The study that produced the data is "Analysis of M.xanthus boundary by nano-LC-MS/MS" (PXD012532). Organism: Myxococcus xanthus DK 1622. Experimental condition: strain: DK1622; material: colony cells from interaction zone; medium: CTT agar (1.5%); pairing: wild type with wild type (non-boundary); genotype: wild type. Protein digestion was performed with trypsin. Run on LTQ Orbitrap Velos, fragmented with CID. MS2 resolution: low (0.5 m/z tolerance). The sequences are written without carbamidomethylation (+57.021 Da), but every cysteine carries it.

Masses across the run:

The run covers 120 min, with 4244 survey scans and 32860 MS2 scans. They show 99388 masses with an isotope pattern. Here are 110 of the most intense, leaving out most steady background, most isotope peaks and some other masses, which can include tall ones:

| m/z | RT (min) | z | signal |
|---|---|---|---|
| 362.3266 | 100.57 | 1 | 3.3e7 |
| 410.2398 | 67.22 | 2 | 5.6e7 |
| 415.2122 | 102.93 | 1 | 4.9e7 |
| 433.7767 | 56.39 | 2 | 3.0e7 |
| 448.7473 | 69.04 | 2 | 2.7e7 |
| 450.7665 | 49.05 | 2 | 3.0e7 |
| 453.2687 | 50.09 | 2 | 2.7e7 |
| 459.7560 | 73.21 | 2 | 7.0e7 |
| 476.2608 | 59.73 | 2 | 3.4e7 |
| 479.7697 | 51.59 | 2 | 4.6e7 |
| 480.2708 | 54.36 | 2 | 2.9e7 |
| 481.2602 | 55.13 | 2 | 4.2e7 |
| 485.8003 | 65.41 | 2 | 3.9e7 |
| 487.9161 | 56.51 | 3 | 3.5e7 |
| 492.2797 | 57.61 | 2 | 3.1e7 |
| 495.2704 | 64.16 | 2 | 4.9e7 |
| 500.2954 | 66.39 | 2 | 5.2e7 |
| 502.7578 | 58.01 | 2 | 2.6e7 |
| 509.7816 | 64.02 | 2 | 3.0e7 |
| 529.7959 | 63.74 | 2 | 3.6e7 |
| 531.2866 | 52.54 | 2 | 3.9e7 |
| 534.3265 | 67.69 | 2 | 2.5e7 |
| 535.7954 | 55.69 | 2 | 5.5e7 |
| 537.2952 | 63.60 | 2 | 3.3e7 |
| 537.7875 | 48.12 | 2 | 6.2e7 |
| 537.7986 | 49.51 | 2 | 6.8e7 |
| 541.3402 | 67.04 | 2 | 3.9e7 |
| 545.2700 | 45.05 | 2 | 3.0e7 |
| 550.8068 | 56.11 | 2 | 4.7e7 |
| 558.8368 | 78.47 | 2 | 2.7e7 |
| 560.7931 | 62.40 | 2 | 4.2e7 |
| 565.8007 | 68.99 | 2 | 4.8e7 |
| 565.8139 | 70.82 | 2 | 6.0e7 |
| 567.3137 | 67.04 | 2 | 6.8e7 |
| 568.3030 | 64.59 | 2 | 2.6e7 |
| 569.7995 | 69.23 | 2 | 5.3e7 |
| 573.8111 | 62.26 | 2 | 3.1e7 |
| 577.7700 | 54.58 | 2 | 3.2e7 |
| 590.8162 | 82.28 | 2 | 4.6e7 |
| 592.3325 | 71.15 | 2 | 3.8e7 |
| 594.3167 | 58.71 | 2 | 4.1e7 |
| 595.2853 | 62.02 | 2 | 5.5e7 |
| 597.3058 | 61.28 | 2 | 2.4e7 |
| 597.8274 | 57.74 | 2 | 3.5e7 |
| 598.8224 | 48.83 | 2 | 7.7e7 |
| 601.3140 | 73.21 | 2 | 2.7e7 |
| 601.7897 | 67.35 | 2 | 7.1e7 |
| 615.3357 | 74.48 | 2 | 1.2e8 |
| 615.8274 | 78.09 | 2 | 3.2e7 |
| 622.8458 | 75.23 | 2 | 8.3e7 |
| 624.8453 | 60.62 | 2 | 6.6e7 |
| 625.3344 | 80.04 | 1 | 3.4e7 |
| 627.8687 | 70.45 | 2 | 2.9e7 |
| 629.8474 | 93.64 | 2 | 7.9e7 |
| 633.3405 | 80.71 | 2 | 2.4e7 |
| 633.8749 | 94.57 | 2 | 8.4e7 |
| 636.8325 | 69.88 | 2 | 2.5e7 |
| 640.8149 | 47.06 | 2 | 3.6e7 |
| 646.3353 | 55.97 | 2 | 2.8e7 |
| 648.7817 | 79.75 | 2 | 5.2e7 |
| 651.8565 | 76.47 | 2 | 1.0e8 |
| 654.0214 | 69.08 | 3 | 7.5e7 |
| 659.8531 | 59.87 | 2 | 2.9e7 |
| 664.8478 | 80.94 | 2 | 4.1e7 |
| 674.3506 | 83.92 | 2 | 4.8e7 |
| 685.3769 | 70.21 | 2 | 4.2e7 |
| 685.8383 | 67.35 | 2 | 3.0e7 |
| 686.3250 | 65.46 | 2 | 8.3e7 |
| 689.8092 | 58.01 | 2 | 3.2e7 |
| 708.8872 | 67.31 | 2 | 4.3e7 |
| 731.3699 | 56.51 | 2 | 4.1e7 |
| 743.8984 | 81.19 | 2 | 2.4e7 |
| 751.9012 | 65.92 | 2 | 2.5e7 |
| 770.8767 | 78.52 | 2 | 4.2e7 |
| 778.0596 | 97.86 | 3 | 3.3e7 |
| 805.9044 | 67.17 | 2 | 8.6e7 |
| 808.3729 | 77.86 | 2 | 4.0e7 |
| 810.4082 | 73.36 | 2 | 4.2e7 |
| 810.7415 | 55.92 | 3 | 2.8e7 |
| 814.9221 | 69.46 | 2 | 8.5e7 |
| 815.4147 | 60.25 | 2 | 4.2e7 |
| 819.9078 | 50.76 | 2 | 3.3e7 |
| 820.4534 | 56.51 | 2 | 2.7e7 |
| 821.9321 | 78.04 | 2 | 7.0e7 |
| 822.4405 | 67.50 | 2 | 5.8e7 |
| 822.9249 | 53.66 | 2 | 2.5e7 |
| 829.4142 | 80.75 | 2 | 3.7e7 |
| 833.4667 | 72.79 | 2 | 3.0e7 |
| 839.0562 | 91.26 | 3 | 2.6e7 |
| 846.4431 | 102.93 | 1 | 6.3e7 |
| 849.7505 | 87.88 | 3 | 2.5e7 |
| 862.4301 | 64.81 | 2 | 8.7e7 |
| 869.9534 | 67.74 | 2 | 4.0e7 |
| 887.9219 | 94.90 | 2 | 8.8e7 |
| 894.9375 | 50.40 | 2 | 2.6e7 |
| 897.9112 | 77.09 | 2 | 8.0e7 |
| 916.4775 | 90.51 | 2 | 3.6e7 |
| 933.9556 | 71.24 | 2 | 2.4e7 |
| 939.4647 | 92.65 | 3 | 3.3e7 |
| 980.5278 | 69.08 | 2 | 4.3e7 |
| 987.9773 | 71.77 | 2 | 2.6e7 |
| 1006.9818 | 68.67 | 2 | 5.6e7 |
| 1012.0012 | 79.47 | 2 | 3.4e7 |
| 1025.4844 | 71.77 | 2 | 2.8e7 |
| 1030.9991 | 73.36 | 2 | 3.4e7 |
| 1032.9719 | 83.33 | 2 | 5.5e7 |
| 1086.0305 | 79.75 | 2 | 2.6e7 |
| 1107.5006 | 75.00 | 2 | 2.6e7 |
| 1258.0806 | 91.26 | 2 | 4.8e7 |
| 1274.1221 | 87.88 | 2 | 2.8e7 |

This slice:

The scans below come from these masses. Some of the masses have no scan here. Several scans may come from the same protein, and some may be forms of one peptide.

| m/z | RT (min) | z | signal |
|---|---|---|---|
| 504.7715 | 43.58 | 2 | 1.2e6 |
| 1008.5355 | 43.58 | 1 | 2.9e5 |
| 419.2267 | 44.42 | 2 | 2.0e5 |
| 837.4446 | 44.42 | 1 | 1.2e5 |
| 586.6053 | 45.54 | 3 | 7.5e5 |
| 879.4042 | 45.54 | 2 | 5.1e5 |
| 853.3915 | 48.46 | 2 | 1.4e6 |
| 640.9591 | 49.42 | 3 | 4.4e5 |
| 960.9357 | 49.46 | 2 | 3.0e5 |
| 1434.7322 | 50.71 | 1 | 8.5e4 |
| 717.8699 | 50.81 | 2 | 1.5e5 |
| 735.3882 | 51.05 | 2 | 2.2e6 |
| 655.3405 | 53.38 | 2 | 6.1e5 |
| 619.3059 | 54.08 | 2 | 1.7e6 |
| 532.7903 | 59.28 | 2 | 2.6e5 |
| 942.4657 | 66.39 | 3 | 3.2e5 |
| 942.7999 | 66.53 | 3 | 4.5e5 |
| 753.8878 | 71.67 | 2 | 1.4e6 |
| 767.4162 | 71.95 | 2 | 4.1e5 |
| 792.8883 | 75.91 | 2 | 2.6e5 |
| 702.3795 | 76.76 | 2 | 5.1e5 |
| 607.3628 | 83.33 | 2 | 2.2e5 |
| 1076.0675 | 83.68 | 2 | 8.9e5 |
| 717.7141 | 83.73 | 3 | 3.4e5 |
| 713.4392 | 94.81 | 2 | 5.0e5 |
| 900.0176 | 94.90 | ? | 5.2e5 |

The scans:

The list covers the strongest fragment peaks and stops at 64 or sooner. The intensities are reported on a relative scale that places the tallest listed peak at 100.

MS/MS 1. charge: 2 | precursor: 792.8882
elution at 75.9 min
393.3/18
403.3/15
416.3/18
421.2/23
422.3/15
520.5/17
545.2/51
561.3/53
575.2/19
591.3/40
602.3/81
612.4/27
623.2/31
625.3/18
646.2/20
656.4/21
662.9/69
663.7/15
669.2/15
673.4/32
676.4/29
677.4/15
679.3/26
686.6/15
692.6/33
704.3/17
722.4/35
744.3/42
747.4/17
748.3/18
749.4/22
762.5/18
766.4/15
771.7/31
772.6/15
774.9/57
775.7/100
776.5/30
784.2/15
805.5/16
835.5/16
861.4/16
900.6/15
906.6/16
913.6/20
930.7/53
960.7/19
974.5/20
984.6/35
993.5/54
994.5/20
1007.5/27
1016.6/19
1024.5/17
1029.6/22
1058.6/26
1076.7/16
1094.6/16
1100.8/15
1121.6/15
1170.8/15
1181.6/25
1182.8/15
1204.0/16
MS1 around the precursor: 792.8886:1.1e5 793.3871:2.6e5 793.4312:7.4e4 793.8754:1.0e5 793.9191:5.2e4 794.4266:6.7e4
Call: SAYAANTTLMSALDR
Confidence in the match: 99%
Source protein: Protease B (prtB, Q1D8L5)
Marked peaks:
393.3 → b4
403.3 → y3
561.3 → y5
679.3 → b7
692.6 → y6
749.4 → y14^2+
784.2 → p-18^2+
805.5 → y7
906.6 → y8
1007.5 → y9
1024.5 → b10
1121.6 → y10

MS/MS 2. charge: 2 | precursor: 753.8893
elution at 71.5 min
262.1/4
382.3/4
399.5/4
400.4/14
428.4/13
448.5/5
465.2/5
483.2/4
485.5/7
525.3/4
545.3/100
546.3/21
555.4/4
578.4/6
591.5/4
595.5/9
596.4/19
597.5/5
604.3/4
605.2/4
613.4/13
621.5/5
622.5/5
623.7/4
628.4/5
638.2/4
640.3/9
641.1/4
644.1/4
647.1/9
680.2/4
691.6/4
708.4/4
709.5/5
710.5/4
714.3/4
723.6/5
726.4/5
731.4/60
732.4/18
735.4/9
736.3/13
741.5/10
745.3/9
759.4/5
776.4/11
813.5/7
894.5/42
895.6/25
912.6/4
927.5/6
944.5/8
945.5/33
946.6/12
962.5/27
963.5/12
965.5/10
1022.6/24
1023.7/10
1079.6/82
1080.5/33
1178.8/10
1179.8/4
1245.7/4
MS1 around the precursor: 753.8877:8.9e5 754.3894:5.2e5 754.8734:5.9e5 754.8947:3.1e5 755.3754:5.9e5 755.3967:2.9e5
Call: LTNVGGAYWPSVSR
Confidence in the match: 99%
Source protein: Lipoprotein (MXAN_0283, Q1DFL0)
Marked peaks:
262.1 → y2
400.4 → a4
428.4 → b4
525.3 → b6-17
545.3 → y5
546.3 → y5 13C
595.5 → b7-18
596.4 → b7-17
597.5 → b7-17 13C
613.4 → b7
647.1 → y12^2+
714.3 → y6-17
731.4 → y6
732.4 → y6 13C
759.4 → b8-17
776.4 → b8
894.5 → y7
895.6 → y7 13C
944.5 → b9-18
945.5 → b9-17
946.6 → b9-17 13C
962.5 → b9
963.5 → b9 13C
965.5 → y8
1022.6 → y9
1023.7 → y9 13C
1079.6 → y10
1080.5 → y10 13C
1178.8 → y11
1179.8 → y11 13C
1245.7 → b12

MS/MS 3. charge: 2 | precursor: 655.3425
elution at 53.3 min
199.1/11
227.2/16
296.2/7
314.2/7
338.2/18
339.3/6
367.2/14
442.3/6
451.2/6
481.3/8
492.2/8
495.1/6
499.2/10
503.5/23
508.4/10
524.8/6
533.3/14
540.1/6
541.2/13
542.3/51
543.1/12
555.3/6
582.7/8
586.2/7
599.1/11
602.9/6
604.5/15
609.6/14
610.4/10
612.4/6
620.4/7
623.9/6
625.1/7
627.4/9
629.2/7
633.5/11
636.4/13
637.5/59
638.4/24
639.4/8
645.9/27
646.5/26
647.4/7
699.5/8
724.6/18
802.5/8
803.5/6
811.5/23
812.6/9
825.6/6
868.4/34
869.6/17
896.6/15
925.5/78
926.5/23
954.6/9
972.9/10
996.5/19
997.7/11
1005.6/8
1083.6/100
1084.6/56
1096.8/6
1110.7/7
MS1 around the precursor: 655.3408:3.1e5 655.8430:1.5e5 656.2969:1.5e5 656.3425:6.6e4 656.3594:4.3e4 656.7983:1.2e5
Call: LISAGGSDTGIYR
Confidence in the match: 99%
Source protein: Lipoprotein (MXAN_0283, Q1DFL0)
Marked peaks:
199.1 → a2
227.2 → b2
296.2 → b3-18
314.2 → b3
338.2 → y2
367.2 → b4-18
442.3 → b5
481.3 → b6-18
499.2 → b6 or y10^2+
508.4 → y4
542.3 → y11^2+
586.2 → b7
599.1 → y12^2+
646.5 → p-18^2+
724.6 → y6
802.5 → b9
811.5 → y7
812.6 → y7 13C
868.4 → y8
869.6 → y8 13C
925.5 → y9
926.5 → y9 13C
954.6 → b11-18
996.5 → y10
997.7 → y10 13C
1083.6 → y11
1084.6 → y11 13C

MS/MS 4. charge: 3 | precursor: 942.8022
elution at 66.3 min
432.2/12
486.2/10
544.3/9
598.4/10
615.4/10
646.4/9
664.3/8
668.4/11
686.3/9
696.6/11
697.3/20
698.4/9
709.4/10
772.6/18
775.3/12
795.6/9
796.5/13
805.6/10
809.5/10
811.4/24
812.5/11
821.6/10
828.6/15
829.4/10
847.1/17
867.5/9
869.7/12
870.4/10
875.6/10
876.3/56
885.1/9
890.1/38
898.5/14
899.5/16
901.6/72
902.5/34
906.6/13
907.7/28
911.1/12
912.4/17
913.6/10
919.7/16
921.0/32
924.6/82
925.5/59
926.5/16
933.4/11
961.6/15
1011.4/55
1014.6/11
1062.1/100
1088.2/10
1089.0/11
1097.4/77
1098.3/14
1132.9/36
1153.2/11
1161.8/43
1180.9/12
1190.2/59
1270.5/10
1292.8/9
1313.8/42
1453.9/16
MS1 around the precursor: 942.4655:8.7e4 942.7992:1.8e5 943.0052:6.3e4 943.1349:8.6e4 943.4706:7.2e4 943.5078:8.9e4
Call: no reliable match

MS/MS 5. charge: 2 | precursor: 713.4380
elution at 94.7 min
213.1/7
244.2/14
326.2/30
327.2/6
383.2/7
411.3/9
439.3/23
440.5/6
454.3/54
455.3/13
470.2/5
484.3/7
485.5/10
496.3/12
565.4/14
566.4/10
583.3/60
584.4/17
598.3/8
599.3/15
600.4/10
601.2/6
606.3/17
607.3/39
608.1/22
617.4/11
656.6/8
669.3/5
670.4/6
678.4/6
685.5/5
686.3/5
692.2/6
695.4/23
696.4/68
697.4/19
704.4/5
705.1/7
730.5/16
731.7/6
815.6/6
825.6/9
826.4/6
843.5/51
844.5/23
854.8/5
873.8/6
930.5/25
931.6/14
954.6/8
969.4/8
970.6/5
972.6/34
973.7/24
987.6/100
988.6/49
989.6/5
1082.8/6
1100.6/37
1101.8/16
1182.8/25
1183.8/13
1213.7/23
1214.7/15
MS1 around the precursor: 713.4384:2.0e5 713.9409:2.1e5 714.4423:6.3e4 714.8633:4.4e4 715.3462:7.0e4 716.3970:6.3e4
Call: IVLIGSFLEPLPK
Confidence in the match: 99%
Source protein: Matrix-associated zinc metalloprotease FibA (fibA, Q1CZD2)
Marked peaks:
213.1 → b2
244.2 → y2
326.2 → b3
411.3 → a4
439.3 → b4
440.5 → b4 13C
454.3 → y4
455.3 → y4 13C
485.5 → y9-18^2+
496.3 → b5
565.4 → b6-18
583.3 → y5
584.4 → y5 13C
607.3 → y11^2+
678.4 → y6-18
696.4 → y6
697.4 → y6 13C
704.4 → p-18^2+
730.5 → b7
815.6 → a8
843.5 → y7
844.5 → y7 13C
930.5 → y8
931.6 → y8 13C
954.6 → b9-18
972.6 → b9
973.7 → b9 13C
987.6 → y9
988.6 → y9 13C
1100.6 → y10
1101.8 → y10 13C
1182.8 → b11
1183.8 → b11 13C
1213.7 → y11
1214.7 → y11 13C

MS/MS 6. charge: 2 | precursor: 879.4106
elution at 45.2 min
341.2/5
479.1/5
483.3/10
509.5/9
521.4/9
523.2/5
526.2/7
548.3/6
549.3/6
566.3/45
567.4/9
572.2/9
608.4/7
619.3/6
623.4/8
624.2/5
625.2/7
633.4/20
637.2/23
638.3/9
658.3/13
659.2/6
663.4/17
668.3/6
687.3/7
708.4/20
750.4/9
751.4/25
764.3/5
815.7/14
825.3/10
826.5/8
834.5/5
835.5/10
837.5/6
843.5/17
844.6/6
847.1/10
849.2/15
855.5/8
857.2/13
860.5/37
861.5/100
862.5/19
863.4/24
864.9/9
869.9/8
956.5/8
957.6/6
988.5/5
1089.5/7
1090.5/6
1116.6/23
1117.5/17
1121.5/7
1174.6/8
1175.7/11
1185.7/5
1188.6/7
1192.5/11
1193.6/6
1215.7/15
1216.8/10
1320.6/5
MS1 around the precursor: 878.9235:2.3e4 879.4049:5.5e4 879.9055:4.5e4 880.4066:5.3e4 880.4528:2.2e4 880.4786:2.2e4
Call: AGGNNEVCTFAAPQHGK
Confidence in the match: 99%
Source protein: Matrix-associated zinc metalloprotease FibA (fibA, Q1CZD2)
Marked peaks:
341.2 → y3
526.2 → b6-17
548.3 → y5-18
566.3 → y5
567.4 → y5 13C
608.4 → y11^2+
625.2 → b7-17
637.2 → y6
638.3 → y6 13C
708.4 → y7
815.7 → y15^2+
837.5 → y8-18
855.5 → y8
956.5 → y9
957.6 → y9 13C
1116.6 → y10
1117.5 → y10 13C
1121.5 → b11
1174.6 → b12-18
1192.5 → b12
1193.6 → b12 13C
1215.7 → y11
1216.8 → y11 13C

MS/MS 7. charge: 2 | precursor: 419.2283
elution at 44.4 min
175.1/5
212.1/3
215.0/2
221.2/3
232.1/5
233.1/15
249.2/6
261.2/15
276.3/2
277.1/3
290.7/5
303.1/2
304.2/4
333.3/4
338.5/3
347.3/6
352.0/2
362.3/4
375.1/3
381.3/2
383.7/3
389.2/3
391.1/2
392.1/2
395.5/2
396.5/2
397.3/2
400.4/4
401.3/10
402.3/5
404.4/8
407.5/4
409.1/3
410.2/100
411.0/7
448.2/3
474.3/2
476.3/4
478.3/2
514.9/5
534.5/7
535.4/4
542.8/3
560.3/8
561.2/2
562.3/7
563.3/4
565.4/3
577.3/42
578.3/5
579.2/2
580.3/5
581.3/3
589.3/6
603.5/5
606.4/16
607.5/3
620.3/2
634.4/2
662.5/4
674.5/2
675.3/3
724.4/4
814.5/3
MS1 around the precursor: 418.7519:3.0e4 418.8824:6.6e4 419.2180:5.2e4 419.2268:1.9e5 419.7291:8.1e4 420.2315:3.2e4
Call: LFTEATR
Confidence in the match: 99%
Source protein: Putative pterin-4-alpha-carbinolamine dehydratase (MXAN_6773, Q1CXI3)
Marked peaks:
175.1 → y1
233.1 → a2
261.2 → b2
276.3 → y2
347.3 → y3
362.3 → b3
410.2 → p-18^2+
476.3 → y4
560.3 → y5-17
561.2 → y5-17 13C
562.3 → b5
577.3 → y5
578.3 → y5 13C
724.4 → y6

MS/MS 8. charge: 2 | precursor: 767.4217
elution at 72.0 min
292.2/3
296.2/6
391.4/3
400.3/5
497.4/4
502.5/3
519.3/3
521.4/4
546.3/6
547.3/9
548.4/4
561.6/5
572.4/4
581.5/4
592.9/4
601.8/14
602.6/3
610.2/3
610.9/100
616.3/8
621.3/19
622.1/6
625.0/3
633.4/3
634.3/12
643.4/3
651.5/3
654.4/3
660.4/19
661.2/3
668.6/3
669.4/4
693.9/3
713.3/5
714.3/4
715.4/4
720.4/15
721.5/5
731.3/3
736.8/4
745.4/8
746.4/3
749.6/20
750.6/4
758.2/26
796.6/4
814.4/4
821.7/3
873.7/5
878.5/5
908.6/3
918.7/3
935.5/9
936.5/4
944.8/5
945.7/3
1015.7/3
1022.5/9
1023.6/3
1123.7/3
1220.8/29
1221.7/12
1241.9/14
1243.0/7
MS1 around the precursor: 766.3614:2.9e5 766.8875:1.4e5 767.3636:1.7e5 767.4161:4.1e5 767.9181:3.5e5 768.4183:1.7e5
Call: LTVPTSGGTPSTLFR
Confidence in the match: 99%
Source protein: Lipoprotein (MXAN_0283, Q1DFL0)
Marked peaks:
296.2 → b3-18
519.3 → y4-17
601.8 → y12-18^2+
610.9 → y12^2+
660.4 → y13^2+
713.3 → b8
720.4 → y6
721.5 → y6 13C
758.2 → p-18^2+
814.4 → b9
878.5 → y8
935.5 → y9
936.5 → y9 13C
1022.5 → y10
1023.6 → y10 13C
1123.7 → y11
1220.8 → y12
1221.7 → y12 13C

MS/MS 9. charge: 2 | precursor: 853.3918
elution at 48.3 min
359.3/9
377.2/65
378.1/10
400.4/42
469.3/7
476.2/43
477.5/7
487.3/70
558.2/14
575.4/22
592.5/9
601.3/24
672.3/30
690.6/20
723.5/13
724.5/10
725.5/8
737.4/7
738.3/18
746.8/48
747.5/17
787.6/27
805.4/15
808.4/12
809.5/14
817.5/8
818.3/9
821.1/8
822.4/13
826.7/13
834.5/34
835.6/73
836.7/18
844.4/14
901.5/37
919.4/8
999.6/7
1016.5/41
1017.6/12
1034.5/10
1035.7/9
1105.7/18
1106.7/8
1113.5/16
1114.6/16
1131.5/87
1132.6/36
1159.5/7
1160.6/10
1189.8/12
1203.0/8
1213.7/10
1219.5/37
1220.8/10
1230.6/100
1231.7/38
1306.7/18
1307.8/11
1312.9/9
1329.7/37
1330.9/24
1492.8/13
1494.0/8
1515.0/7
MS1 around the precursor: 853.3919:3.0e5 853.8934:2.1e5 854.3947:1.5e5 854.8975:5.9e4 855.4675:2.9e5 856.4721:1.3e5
Call: NVYVVDDGGDANSPQR
Confidence in the match: 99%
Source protein: Lipoprotein (MXAN_0283, Q1DFL0)
Marked peaks:
359.3 → b3-18
377.2 → b3
378.1 → b3 13C
400.4 → y3
469.3 → y4-18
476.2 → b4
487.3 → y4
558.2 → b5-17
575.4 → b5
601.3 → y5
672.3 → y6
690.6 → b6
746.8 → y14^2+
805.4 → b7
901.5 → y9
919.4 → b9
999.6 → y10-17
1016.5 → y10
1017.6 → y10 13C
1034.5 → b10
1105.7 → b11
1106.7 → b11 13C
1113.5 → y11-18
1114.6 → y11-17
1131.5 → y11
1132.6 → y11 13C
1213.7 → y12-17
1219.5 → b12
1230.6 → y12
1231.7 → y12 13C
1306.7 → b13
1307.8 → b13 13C
1329.7 → y13
1492.8 → y14
1494.0 → y14 13C

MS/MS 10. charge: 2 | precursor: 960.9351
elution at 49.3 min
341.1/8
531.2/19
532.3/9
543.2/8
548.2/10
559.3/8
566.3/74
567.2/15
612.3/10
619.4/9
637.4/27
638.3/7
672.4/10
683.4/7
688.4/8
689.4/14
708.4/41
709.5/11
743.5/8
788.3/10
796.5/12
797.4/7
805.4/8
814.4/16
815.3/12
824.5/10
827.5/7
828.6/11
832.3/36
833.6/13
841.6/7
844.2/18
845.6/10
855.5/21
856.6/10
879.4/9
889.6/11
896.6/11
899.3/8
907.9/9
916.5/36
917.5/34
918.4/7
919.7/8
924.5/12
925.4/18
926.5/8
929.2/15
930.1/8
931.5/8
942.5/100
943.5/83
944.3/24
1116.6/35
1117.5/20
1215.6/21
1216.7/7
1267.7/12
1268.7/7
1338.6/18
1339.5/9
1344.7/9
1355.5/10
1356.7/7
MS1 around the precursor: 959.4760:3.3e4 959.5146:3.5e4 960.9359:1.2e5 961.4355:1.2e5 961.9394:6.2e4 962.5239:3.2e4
Against scan 6, the neutral mass is about 163.05 Da heavier. The peaks in common include scan 6's y3, y5, y6, y7, y8, y10 and y11. Moved by the same mass: that scan's b12 to 1355.5 (b13 here).
Call: YAGGNNEVCTFAAPQHGK
Confidence in the match: 99%
Source protein: Matrix-associated zinc metalloprotease FibA (fibA, Q1CZD2)
Marked peaks:
341.1 → y3
566.3 → y5
567.2 → y5 13C
619.4 → y6-18
637.4 → y6
638.3 → y6 13C
708.4 → y7
709.5 → y7 13C
788.3 → b8-17
805.4 → b8
855.5 → y8
856.6 → y8 13C
1116.6 → y10
1117.5 → y10 13C
1215.6 → y11
1216.7 → y11 13C
1338.6 → b13-17
1339.5 → b13-17 13C
1344.7 → y12
1355.5 → b13
1356.7 → b13 13C

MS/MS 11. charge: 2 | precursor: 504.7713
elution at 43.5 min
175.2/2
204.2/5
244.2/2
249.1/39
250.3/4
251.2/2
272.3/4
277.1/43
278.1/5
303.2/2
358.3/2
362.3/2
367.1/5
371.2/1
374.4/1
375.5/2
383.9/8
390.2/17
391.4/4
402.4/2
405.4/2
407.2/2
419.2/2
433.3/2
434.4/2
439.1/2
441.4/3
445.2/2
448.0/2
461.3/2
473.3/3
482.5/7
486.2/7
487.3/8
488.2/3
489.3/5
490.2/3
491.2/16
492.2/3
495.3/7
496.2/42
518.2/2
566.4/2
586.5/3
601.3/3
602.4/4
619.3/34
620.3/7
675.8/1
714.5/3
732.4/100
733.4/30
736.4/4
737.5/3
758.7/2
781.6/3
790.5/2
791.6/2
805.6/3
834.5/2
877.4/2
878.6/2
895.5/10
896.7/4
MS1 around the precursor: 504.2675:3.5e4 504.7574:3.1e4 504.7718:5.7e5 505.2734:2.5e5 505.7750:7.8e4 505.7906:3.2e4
Call: IYIQTGEGK
Confidence in the match: 99%
Source protein: Matrix-associated zinc metalloprotease FibA (fibA, Q1CZD2)
Marked peaks:
204.2 → y2
249.1 → a2
277.1 → b2
390.2 → y4 or b3
473.3 → y5-18
491.2 → y5
492.2 → y5 13C
496.2 → p-18^2+
619.3 → y6
620.3 → y6 13C
732.4 → y7
733.4 → y7 13C
895.5 → y8
896.7 → y8 13C

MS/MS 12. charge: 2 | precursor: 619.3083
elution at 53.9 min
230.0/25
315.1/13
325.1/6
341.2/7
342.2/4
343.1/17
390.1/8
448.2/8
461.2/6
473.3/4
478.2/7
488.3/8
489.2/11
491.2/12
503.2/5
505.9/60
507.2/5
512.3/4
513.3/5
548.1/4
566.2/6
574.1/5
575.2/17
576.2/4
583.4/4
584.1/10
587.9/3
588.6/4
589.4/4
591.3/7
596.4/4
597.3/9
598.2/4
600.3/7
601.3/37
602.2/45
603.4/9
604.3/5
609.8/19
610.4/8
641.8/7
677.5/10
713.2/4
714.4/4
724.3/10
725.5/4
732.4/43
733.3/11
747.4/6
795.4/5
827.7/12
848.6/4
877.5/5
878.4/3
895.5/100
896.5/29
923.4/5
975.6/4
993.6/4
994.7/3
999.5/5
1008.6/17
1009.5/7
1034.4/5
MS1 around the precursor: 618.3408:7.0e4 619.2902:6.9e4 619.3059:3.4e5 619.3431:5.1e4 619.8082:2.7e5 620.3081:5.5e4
Against scan 11, the neutral mass is about 229.07 Da heavier. Shared peaks include that scan's y5, y7 and y8.
Call: NN[Deamidated]IYIQTGEGK
Confidence in the match: 55%
Also possible: N[Deamidated]NIYIQTGEGK [45%]
The site of the modification is ambiguous.
Source protein: Matrix-associated zinc metalloprotease FibA (fibA, Q1CZD2)
Marked peaks under the best match:
230.0 → b2
315.1 → a3 or y3-18
325.1 → b3-18
343.1 → b3
390.1 → y4
448.2 → y8^2+
473.3 → y5-18
478.2 → a4
488.3 → b4-18
489.2 → b4-17
491.2 → y5
591.3 → a5
601.3 → b5-18
602.2 → b5-17 or y6-17
610.4 → p-18^2+
714.4 → y7-18
732.4 → y7
733.3 → y7 13C
747.4 → b6
895.5 → y8
896.5 → y8 13C
1008.6 → y9
1009.5 → y9 13C
1034.4 → b9

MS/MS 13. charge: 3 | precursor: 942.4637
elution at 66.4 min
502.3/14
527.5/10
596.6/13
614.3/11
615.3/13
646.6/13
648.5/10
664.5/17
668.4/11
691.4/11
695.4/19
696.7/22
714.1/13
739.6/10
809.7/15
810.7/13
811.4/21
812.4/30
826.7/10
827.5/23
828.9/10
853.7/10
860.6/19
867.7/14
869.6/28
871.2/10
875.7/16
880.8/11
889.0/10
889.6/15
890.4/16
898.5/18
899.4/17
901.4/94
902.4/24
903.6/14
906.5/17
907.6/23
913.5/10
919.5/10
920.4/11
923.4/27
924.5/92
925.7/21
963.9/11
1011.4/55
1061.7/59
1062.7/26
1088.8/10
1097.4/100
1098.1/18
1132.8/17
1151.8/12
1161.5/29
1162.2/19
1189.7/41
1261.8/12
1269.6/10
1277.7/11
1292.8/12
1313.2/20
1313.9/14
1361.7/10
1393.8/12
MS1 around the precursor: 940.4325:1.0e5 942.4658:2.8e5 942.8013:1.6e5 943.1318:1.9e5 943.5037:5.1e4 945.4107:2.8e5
Call: SISCGGAATNEGTAGVGAIHIPGTPTTATR
Confidence in the match: 99%
Source protein: Protease B (prtB, Q1D8L5)
Marked peaks:
615.3 → b7-18
889.6 → y19^2+
901.4 → y9
902.4 → y9 13C
906.5 → b20^2+
919.5 → b10
1011.4 → b22^2+ or y21^2+
1061.7 → y22^2+
1097.4 → y23^2+
1132.8 → y24^2+
1161.5 → y25^2+
1189.7 → y26^2+ or b26^2+
1269.6 → y27^2+
1277.7 → b14
1313.2 → y28^2+

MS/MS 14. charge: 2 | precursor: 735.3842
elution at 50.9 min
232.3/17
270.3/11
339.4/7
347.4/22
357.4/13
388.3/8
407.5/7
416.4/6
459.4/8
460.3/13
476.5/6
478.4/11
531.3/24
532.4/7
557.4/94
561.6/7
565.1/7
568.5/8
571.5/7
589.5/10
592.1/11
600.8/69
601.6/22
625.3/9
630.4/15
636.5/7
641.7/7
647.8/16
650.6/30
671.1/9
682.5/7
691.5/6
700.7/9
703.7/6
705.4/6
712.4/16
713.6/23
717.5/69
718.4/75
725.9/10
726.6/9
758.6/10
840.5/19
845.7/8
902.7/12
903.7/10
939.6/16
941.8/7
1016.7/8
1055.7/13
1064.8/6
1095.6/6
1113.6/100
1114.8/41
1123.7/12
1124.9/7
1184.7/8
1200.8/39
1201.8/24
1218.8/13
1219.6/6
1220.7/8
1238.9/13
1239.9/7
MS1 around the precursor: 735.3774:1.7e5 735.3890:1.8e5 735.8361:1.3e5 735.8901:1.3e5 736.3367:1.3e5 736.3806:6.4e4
Call: VAVSPNGSQVALDGR
Confidence in the match: 99%
Source protein: Lipoprotein (MXAN_0283, Q1DFL0)
Marked peaks:
232.3 → y2
270.3 → b3
339.4 → b4-18
347.4 → y3
357.4 → b4
460.3 → y4
531.3 → y5
532.4 → y5 13C
557.4 → y11^2+
568.5 → b6
592.1 → y12-18^2+
600.8 → y12^2+
625.3 → b7
630.4 → y6
650.6 → y13^2+
712.4 → b8
726.6 → p-18^2+
758.6 → y7
840.5 → b9
939.6 → b10
1016.7 → y10
1095.6 → y11-18
1113.6 → y11
1114.8 → y11 13C
1123.7 → b12
1124.9 → b12 13C
1200.8 → y12
1201.8 → y12 13C
1220.7 → b13-18
1238.9 → b13
1239.9 → b13 13C

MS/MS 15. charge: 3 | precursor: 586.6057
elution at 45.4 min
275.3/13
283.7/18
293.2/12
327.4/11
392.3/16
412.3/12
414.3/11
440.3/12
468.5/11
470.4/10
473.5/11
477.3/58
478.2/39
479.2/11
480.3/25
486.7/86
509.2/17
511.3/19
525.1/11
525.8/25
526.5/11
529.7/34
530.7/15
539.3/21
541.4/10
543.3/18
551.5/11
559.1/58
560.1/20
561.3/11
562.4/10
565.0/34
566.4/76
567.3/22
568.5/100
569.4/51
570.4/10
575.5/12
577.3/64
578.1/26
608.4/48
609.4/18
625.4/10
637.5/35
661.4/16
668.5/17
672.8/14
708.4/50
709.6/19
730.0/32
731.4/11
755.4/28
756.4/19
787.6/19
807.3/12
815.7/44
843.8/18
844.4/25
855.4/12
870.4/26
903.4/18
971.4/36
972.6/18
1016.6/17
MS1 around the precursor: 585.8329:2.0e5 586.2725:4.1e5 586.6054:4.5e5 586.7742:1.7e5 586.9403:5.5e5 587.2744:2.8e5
Same neutral mass as scan 6, at another charge and at about the same time. Recurring here: that scan's y5, y6, y7, y8, y11^2+ and y15^2+.
Call: AGGNNEVCTFAAPQHGK
Confidence in the match: 99%
Source protein: Matrix-associated zinc metalloprotease FibA (fibA, Q1CZD2)
Marked peaks:
414.3 → b5
525.8 → b10^2+
543.3 → b6
559.1 → y10^2+
566.4 → y5
567.3 → y5 13C
608.4 → y11^2+
637.5 → y6
672.8 → y12^2+
708.4 → y7
730.0 → y13^2+
815.7 → y15^2+
843.8 → y16^2+
855.4 → y8
903.4 → b9

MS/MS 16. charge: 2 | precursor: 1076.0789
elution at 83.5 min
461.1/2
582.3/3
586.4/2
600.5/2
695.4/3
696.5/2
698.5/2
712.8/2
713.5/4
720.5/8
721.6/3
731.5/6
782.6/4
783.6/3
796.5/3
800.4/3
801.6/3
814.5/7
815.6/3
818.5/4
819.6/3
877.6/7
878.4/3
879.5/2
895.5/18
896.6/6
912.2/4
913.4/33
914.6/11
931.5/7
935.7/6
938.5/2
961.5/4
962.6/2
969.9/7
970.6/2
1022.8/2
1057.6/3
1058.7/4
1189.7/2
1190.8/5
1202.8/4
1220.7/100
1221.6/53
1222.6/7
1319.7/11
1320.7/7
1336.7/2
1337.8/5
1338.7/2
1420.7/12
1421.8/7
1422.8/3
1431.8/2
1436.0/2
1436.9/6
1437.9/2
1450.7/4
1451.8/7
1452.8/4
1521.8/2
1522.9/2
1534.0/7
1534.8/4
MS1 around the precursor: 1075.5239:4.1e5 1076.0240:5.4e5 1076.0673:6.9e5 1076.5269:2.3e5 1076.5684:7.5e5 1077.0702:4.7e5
Against scan 8, this peptide measures about 617.31 Da heavier. Shared peaks include that scan's y6, y9, y10 and y12. Shifted by that mass: scan 8's b9 to 1431.8 (b16 here).
Call: SGGTTTLLTVPTSGGTPSTLFR
Confidence in the match: 90%
Source protein: Lipoprotein (MXAN_0283, Q1DFL0)
Marked peaks:
600.5 → b7-18
713.5 → b8-18
720.5 → y6
721.6 → y6 13C
731.5 → b8
814.5 → b9-18
815.6 → b9-18 13C
913.4 → b10-18
914.6 → b10-18 13C
931.5 → b10
935.7 → y9
1022.8 → y10
1202.8 → y12-18
1220.7 → y12
1221.6 → y12 13C
1319.7 → y13
1320.7 → y13 13C
1420.7 → y14
1421.8 → y14 13C
1431.8 → b16
1534.0 → y15
1534.8 → y15 13C

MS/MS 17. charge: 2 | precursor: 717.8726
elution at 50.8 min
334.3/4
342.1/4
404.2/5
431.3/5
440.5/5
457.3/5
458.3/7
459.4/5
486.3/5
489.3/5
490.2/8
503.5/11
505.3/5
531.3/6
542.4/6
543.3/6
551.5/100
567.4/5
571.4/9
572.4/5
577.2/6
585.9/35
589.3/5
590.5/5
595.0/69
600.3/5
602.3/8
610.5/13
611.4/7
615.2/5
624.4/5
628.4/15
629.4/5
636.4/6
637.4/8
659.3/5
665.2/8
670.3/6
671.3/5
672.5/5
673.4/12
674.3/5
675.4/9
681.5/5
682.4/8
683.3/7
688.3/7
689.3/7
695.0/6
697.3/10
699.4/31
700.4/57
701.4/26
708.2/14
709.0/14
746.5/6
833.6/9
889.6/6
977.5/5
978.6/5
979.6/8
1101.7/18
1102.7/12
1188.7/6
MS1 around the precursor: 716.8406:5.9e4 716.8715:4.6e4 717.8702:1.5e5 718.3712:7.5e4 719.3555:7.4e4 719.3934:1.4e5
Call: VFSPGNSSQTALAR
Confidence in the match: 99%
Source protein: Lipoprotein (MXAN_0283, Q1DFL0)
Marked peaks:
334.3 → b3
431.3 → b4
531.3 → y5
551.5 → y11^2+
585.9 → y12-18^2+
595.0 → y12^2+
602.3 → b6
672.5 → b7-17
709.0 → p-18^2+
746.5 → y7
833.6 → y8
977.5 → a10
1101.7 → y11
1102.7 → y11 13C
1188.7 → y12

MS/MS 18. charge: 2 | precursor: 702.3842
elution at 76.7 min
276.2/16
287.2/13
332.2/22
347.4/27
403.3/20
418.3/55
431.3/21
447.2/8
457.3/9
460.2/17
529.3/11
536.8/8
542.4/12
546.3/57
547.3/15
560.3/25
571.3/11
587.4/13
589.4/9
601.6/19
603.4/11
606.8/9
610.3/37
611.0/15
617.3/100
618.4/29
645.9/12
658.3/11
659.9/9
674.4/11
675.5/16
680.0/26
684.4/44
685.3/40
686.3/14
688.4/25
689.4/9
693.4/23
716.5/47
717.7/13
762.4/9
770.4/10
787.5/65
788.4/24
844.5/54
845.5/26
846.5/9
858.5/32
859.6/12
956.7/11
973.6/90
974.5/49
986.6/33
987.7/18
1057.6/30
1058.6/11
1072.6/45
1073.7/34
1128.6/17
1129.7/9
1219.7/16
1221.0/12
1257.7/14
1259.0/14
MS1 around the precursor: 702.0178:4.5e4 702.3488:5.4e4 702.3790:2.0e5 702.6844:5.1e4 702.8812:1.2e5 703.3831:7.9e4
Call: IAFVEQVAQAAEK
Confidence in the match: 99%
Source protein: Putative pterin-4-alpha-carbinolamine dehydratase (MXAN_6773, Q1CXI3)
Marked peaks:
276.2 → y2
332.2 → b3
403.3 → a4
418.3 → y4
431.3 → b4
529.3 → y5-17
536.8 → y10^2+
542.4 → b5-18
546.3 → y5
547.3 → y5 13C
560.3 → b5
610.3 → y11^2+
617.3 → y6
618.4 → y6 13C
645.9 → y12^2+
688.4 → b6
689.4 → b6 13C
693.4 → p-18^2+
716.5 → y7
770.4 → b7-17
787.5 → b7
788.4 → b7 13C
844.5 → y8
845.5 → y8 13C
858.5 → b8
859.6 → b8 13C
973.6 → y9
974.5 → y9 13C
986.6 → b9
987.7 → b9 13C
1057.6 → b10
1058.6 → b10 13C
1072.6 → y10
1073.7 → y10 13C
1128.6 → b11
1129.7 → b11 13C
1219.7 → y11
1257.7 → b12

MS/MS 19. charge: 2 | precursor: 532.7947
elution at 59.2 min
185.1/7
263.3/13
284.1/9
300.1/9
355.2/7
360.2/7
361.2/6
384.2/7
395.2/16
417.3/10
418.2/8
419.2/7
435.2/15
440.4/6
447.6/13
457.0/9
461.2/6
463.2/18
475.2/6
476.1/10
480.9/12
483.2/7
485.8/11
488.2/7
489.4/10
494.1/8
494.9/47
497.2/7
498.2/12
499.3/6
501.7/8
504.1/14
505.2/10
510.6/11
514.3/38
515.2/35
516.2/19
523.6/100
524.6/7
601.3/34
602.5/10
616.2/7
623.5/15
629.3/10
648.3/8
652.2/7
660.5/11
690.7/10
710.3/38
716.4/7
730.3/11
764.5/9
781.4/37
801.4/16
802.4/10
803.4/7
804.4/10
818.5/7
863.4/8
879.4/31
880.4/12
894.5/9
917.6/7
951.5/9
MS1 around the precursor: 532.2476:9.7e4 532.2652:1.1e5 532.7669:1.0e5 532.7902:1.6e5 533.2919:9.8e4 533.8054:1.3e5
Call: IGIASEVYGR
Confidence in the match: 90%
Source protein: Transcriptional regulator (MXAN_6103, Q1CZD5)
Marked peaks:
284.1 → b3
355.2 → b4
395.2 → y3
494.1 → y4
523.6 → p-18^2+
623.5 → y5
652.2 → b7-18
710.3 → y6
764.5 → y7-17
781.4 → y7
894.5 → y8
951.5 → y9

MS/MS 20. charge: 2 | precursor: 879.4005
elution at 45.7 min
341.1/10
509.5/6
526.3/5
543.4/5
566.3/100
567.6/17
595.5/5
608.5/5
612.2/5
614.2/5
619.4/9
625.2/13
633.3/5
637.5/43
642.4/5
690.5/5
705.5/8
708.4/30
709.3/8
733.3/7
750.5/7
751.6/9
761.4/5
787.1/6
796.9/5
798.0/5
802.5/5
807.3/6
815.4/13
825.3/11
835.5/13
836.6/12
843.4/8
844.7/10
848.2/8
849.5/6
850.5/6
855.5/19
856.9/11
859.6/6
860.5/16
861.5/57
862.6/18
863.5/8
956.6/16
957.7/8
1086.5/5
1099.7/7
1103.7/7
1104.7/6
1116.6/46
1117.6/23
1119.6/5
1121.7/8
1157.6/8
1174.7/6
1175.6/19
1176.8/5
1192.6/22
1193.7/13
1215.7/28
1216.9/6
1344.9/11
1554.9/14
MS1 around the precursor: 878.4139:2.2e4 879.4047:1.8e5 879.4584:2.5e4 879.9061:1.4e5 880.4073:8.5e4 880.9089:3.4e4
Same neutral mass as scan 15, at another charge and at about the same time. Recurring here: scan 15's b6, y5, y6, y7, y8, y11^2+ and y15^2+.
Call: AGGNNEVCTFAAPQHGK
Confidence in the match: 99%
Source protein: Matrix-associated zinc metalloprotease FibA (fibA, Q1CZD2)
Marked peaks:
341.1 → y3
526.3 → b6-17
543.4 → b6
566.3 → y5
608.5 → y11^2+
619.4 → y6-18
625.2 → b7-17
637.5 → y6
642.4 → b7
690.5 → y7-18
708.4 → y7
709.3 → y7 13C
787.1 → y14^2+
802.5 → b8
815.4 → y15^2+
855.5 → y8
956.6 → y9
957.7 → y9 13C
1099.7 → y10-17
1103.7 → b11-18
1116.6 → y10
1117.6 → y10 13C
1121.7 → b11
1174.7 → b12-18
1175.6 → b12-17
1192.6 → b12
1193.7 → b12 13C
1215.7 → y11
1216.9 → y11 13C
1344.9 → y12
1554.9 → b15 or y14-18

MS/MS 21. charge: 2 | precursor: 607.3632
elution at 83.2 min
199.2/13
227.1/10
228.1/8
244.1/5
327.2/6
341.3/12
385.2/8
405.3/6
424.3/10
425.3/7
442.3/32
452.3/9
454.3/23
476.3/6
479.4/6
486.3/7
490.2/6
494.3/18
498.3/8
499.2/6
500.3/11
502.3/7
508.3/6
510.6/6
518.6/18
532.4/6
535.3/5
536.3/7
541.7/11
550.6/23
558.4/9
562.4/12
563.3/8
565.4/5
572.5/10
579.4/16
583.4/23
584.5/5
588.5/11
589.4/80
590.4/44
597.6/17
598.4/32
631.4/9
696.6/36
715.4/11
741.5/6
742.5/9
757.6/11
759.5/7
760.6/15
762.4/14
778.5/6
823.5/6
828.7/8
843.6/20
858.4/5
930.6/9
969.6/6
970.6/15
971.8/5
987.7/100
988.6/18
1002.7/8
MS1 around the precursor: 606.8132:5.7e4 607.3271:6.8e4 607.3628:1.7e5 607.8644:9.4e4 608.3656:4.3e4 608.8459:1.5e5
Relative to scan 5, the neutral mass is about 212.15 Da lighter. Recurring here: that scan's y2, y4, y5, y6, y7, y8 and y9. Moved by the same mass: that scan's b4 to 227.1 (b2 here), b9 to 760.6 (b7 here), b11 to 970.6 (b9 here).
Call: LIGSFLEPLPK
Confidence in the match: 99%
Source protein: Matrix-associated zinc metalloprotease FibA (fibA, Q1CZD2)
Marked peaks:
199.2 → a2
227.1 → b2
244.1 → y2
454.3 → y4
500.3 → b5-18
565.4 → y5-18
583.4 → y5
584.5 → y5 13C
598.4 → p-18^2+
631.4 → b6
696.6 → y6
742.5 → b7-18
760.6 → b7
843.6 → y7
930.6 → y8
969.6 → y9-18
970.6 → b9
971.8 → b9 13C
987.7 → y9
988.6 → y9 13C

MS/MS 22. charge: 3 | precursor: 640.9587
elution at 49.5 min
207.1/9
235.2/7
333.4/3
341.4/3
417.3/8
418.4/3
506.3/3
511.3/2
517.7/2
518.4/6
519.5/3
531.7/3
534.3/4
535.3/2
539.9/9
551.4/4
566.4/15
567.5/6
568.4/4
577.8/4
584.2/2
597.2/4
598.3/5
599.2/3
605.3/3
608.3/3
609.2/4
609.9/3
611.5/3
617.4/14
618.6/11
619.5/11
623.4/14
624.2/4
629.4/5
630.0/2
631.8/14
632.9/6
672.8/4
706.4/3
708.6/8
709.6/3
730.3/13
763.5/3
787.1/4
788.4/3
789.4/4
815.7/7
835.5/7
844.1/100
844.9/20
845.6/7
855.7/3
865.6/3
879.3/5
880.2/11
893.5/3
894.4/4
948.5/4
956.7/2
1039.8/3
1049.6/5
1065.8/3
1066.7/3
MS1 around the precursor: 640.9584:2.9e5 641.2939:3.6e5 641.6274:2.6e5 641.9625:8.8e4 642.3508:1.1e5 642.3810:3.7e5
Same neutral mass as scan 10, in a different charge state and at about the same time. Recurring here: scan 10's y3, y5 and y7.
Call: YAGGNNEVCTFAAPQHGK
Confidence in the match: 99%
Source protein: Matrix-associated zinc metalloprotease FibA (fibA, Q1CZD2)
Marked peaks:
207.1 → a2
341.4 → y3
566.4 → y5
567.5 → y5 13C
619.5 → y6-18
706.4 → b7
708.6 → y7
709.6 → y7 13C
787.1 → y14^2+
815.7 → y15^2+
844.1 → y16^2+
956.7 → y9

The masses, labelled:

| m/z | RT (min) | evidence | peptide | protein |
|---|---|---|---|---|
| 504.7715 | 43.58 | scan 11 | IYIQTGEGK | fibA |
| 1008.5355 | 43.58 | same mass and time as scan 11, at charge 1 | IYIQTGEGK | fibA |
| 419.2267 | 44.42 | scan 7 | LFTEATR | Putative pterin-4-alpha-carbinolamine dehydratase (Q1CXI3) |
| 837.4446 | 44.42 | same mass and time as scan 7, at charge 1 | LFTEATR | Putative pterin-4-alpha-carbinolamine dehydratase (Q1CXI3) |
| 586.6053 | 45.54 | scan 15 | AGGNNEVCTFAAPQHGK | fibA |
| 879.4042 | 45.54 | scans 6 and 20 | AGGNNEVCTFAAPQHGK | fibA |
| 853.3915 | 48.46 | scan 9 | NVYVVDDGGDANSPQR | Lipoprotein (Q1DFL0) |
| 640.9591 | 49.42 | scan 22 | YAGGNNEVCTFAAPQHGK | fibA |
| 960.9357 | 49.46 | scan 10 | YAGGNNEVCTFAAPQHGK | fibA |
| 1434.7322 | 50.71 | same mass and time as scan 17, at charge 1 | VFSPGNSSQTALAR | Lipoprotein (Q1DFL0) |
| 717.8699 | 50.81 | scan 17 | VFSPGNSSQTALAR | Lipoprotein (Q1DFL0) |
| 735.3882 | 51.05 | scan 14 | VAVSPNGSQVALDGR | Lipoprotein (Q1DFL0) |
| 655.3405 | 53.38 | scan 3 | LISAGGSDTGIYR | Lipoprotein (Q1DFL0) |
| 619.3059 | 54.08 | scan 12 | NN[Deamidated]IYIQTGEGK (site uncertain) | fibA |
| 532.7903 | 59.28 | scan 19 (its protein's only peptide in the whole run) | IGIASEVYGR | Transcriptional regulator (Q1CZD5) (rests on one peptide) |
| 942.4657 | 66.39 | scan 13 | SISCGGAATNEGTAGVGAIHIPGTPTTATR | prtB |
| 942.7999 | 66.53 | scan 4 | unassigned | - |
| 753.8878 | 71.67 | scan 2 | LTNVGGAYWPSVSR | Lipoprotein (Q1DFL0) |
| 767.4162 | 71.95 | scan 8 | LTVPTSGGTPSTLFR | Lipoprotein (Q1DFL0) |
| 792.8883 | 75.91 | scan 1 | SAYAANTTLMSALDR | prtB |
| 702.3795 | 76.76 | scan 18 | IAFVEQVAQAAEK | Putative pterin-4-alpha-carbinolamine dehydratase (Q1CXI3) |
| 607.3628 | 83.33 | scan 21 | LIGSFLEPLPK | fibA |
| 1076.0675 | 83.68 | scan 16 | SGGTTTLLTVPTSGGTPSTLFR | Lipoprotein (Q1DFL0) |
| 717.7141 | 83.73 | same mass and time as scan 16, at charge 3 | SGGTTTLLTVPTSGGTPSTLFR | Lipoprotein (Q1DFL0) |
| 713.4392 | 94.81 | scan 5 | IVLIGSFLEPLPK | fibA |
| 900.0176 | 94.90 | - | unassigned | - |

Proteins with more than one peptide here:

- Scans 1 and 13: 2 peptides of Protease B (prtB, Q1D8L5). These scans cover residues 107-121 and 207-236 of its 265 residues.
- Scans 2, 3, 8, 9, 14, 16 and 17: 7 peptides of Lipoprotein (MXAN_0283, Q1DFL0). These scans cover residues 52-81, 92-113, 141-154, 225-239 and 285-297 of its 320 residues.
- Scans 5, 6, 10, 11, 12, 15, 20, 21 and 22: 6 peptides of Matrix-associated zinc metalloprotease FibA (fibA, Q1CZD2). These scans cover residues 590-607, 667-677 and 732-744 of its 744 residues.
- Scans 7 and 18: 2 peptides of Putative pterin-4-alpha-carbinolamine dehydratase (MXAN_6773, Q1CXI3). These scans cover residues 43-55 and 95-101 of its 103 residues.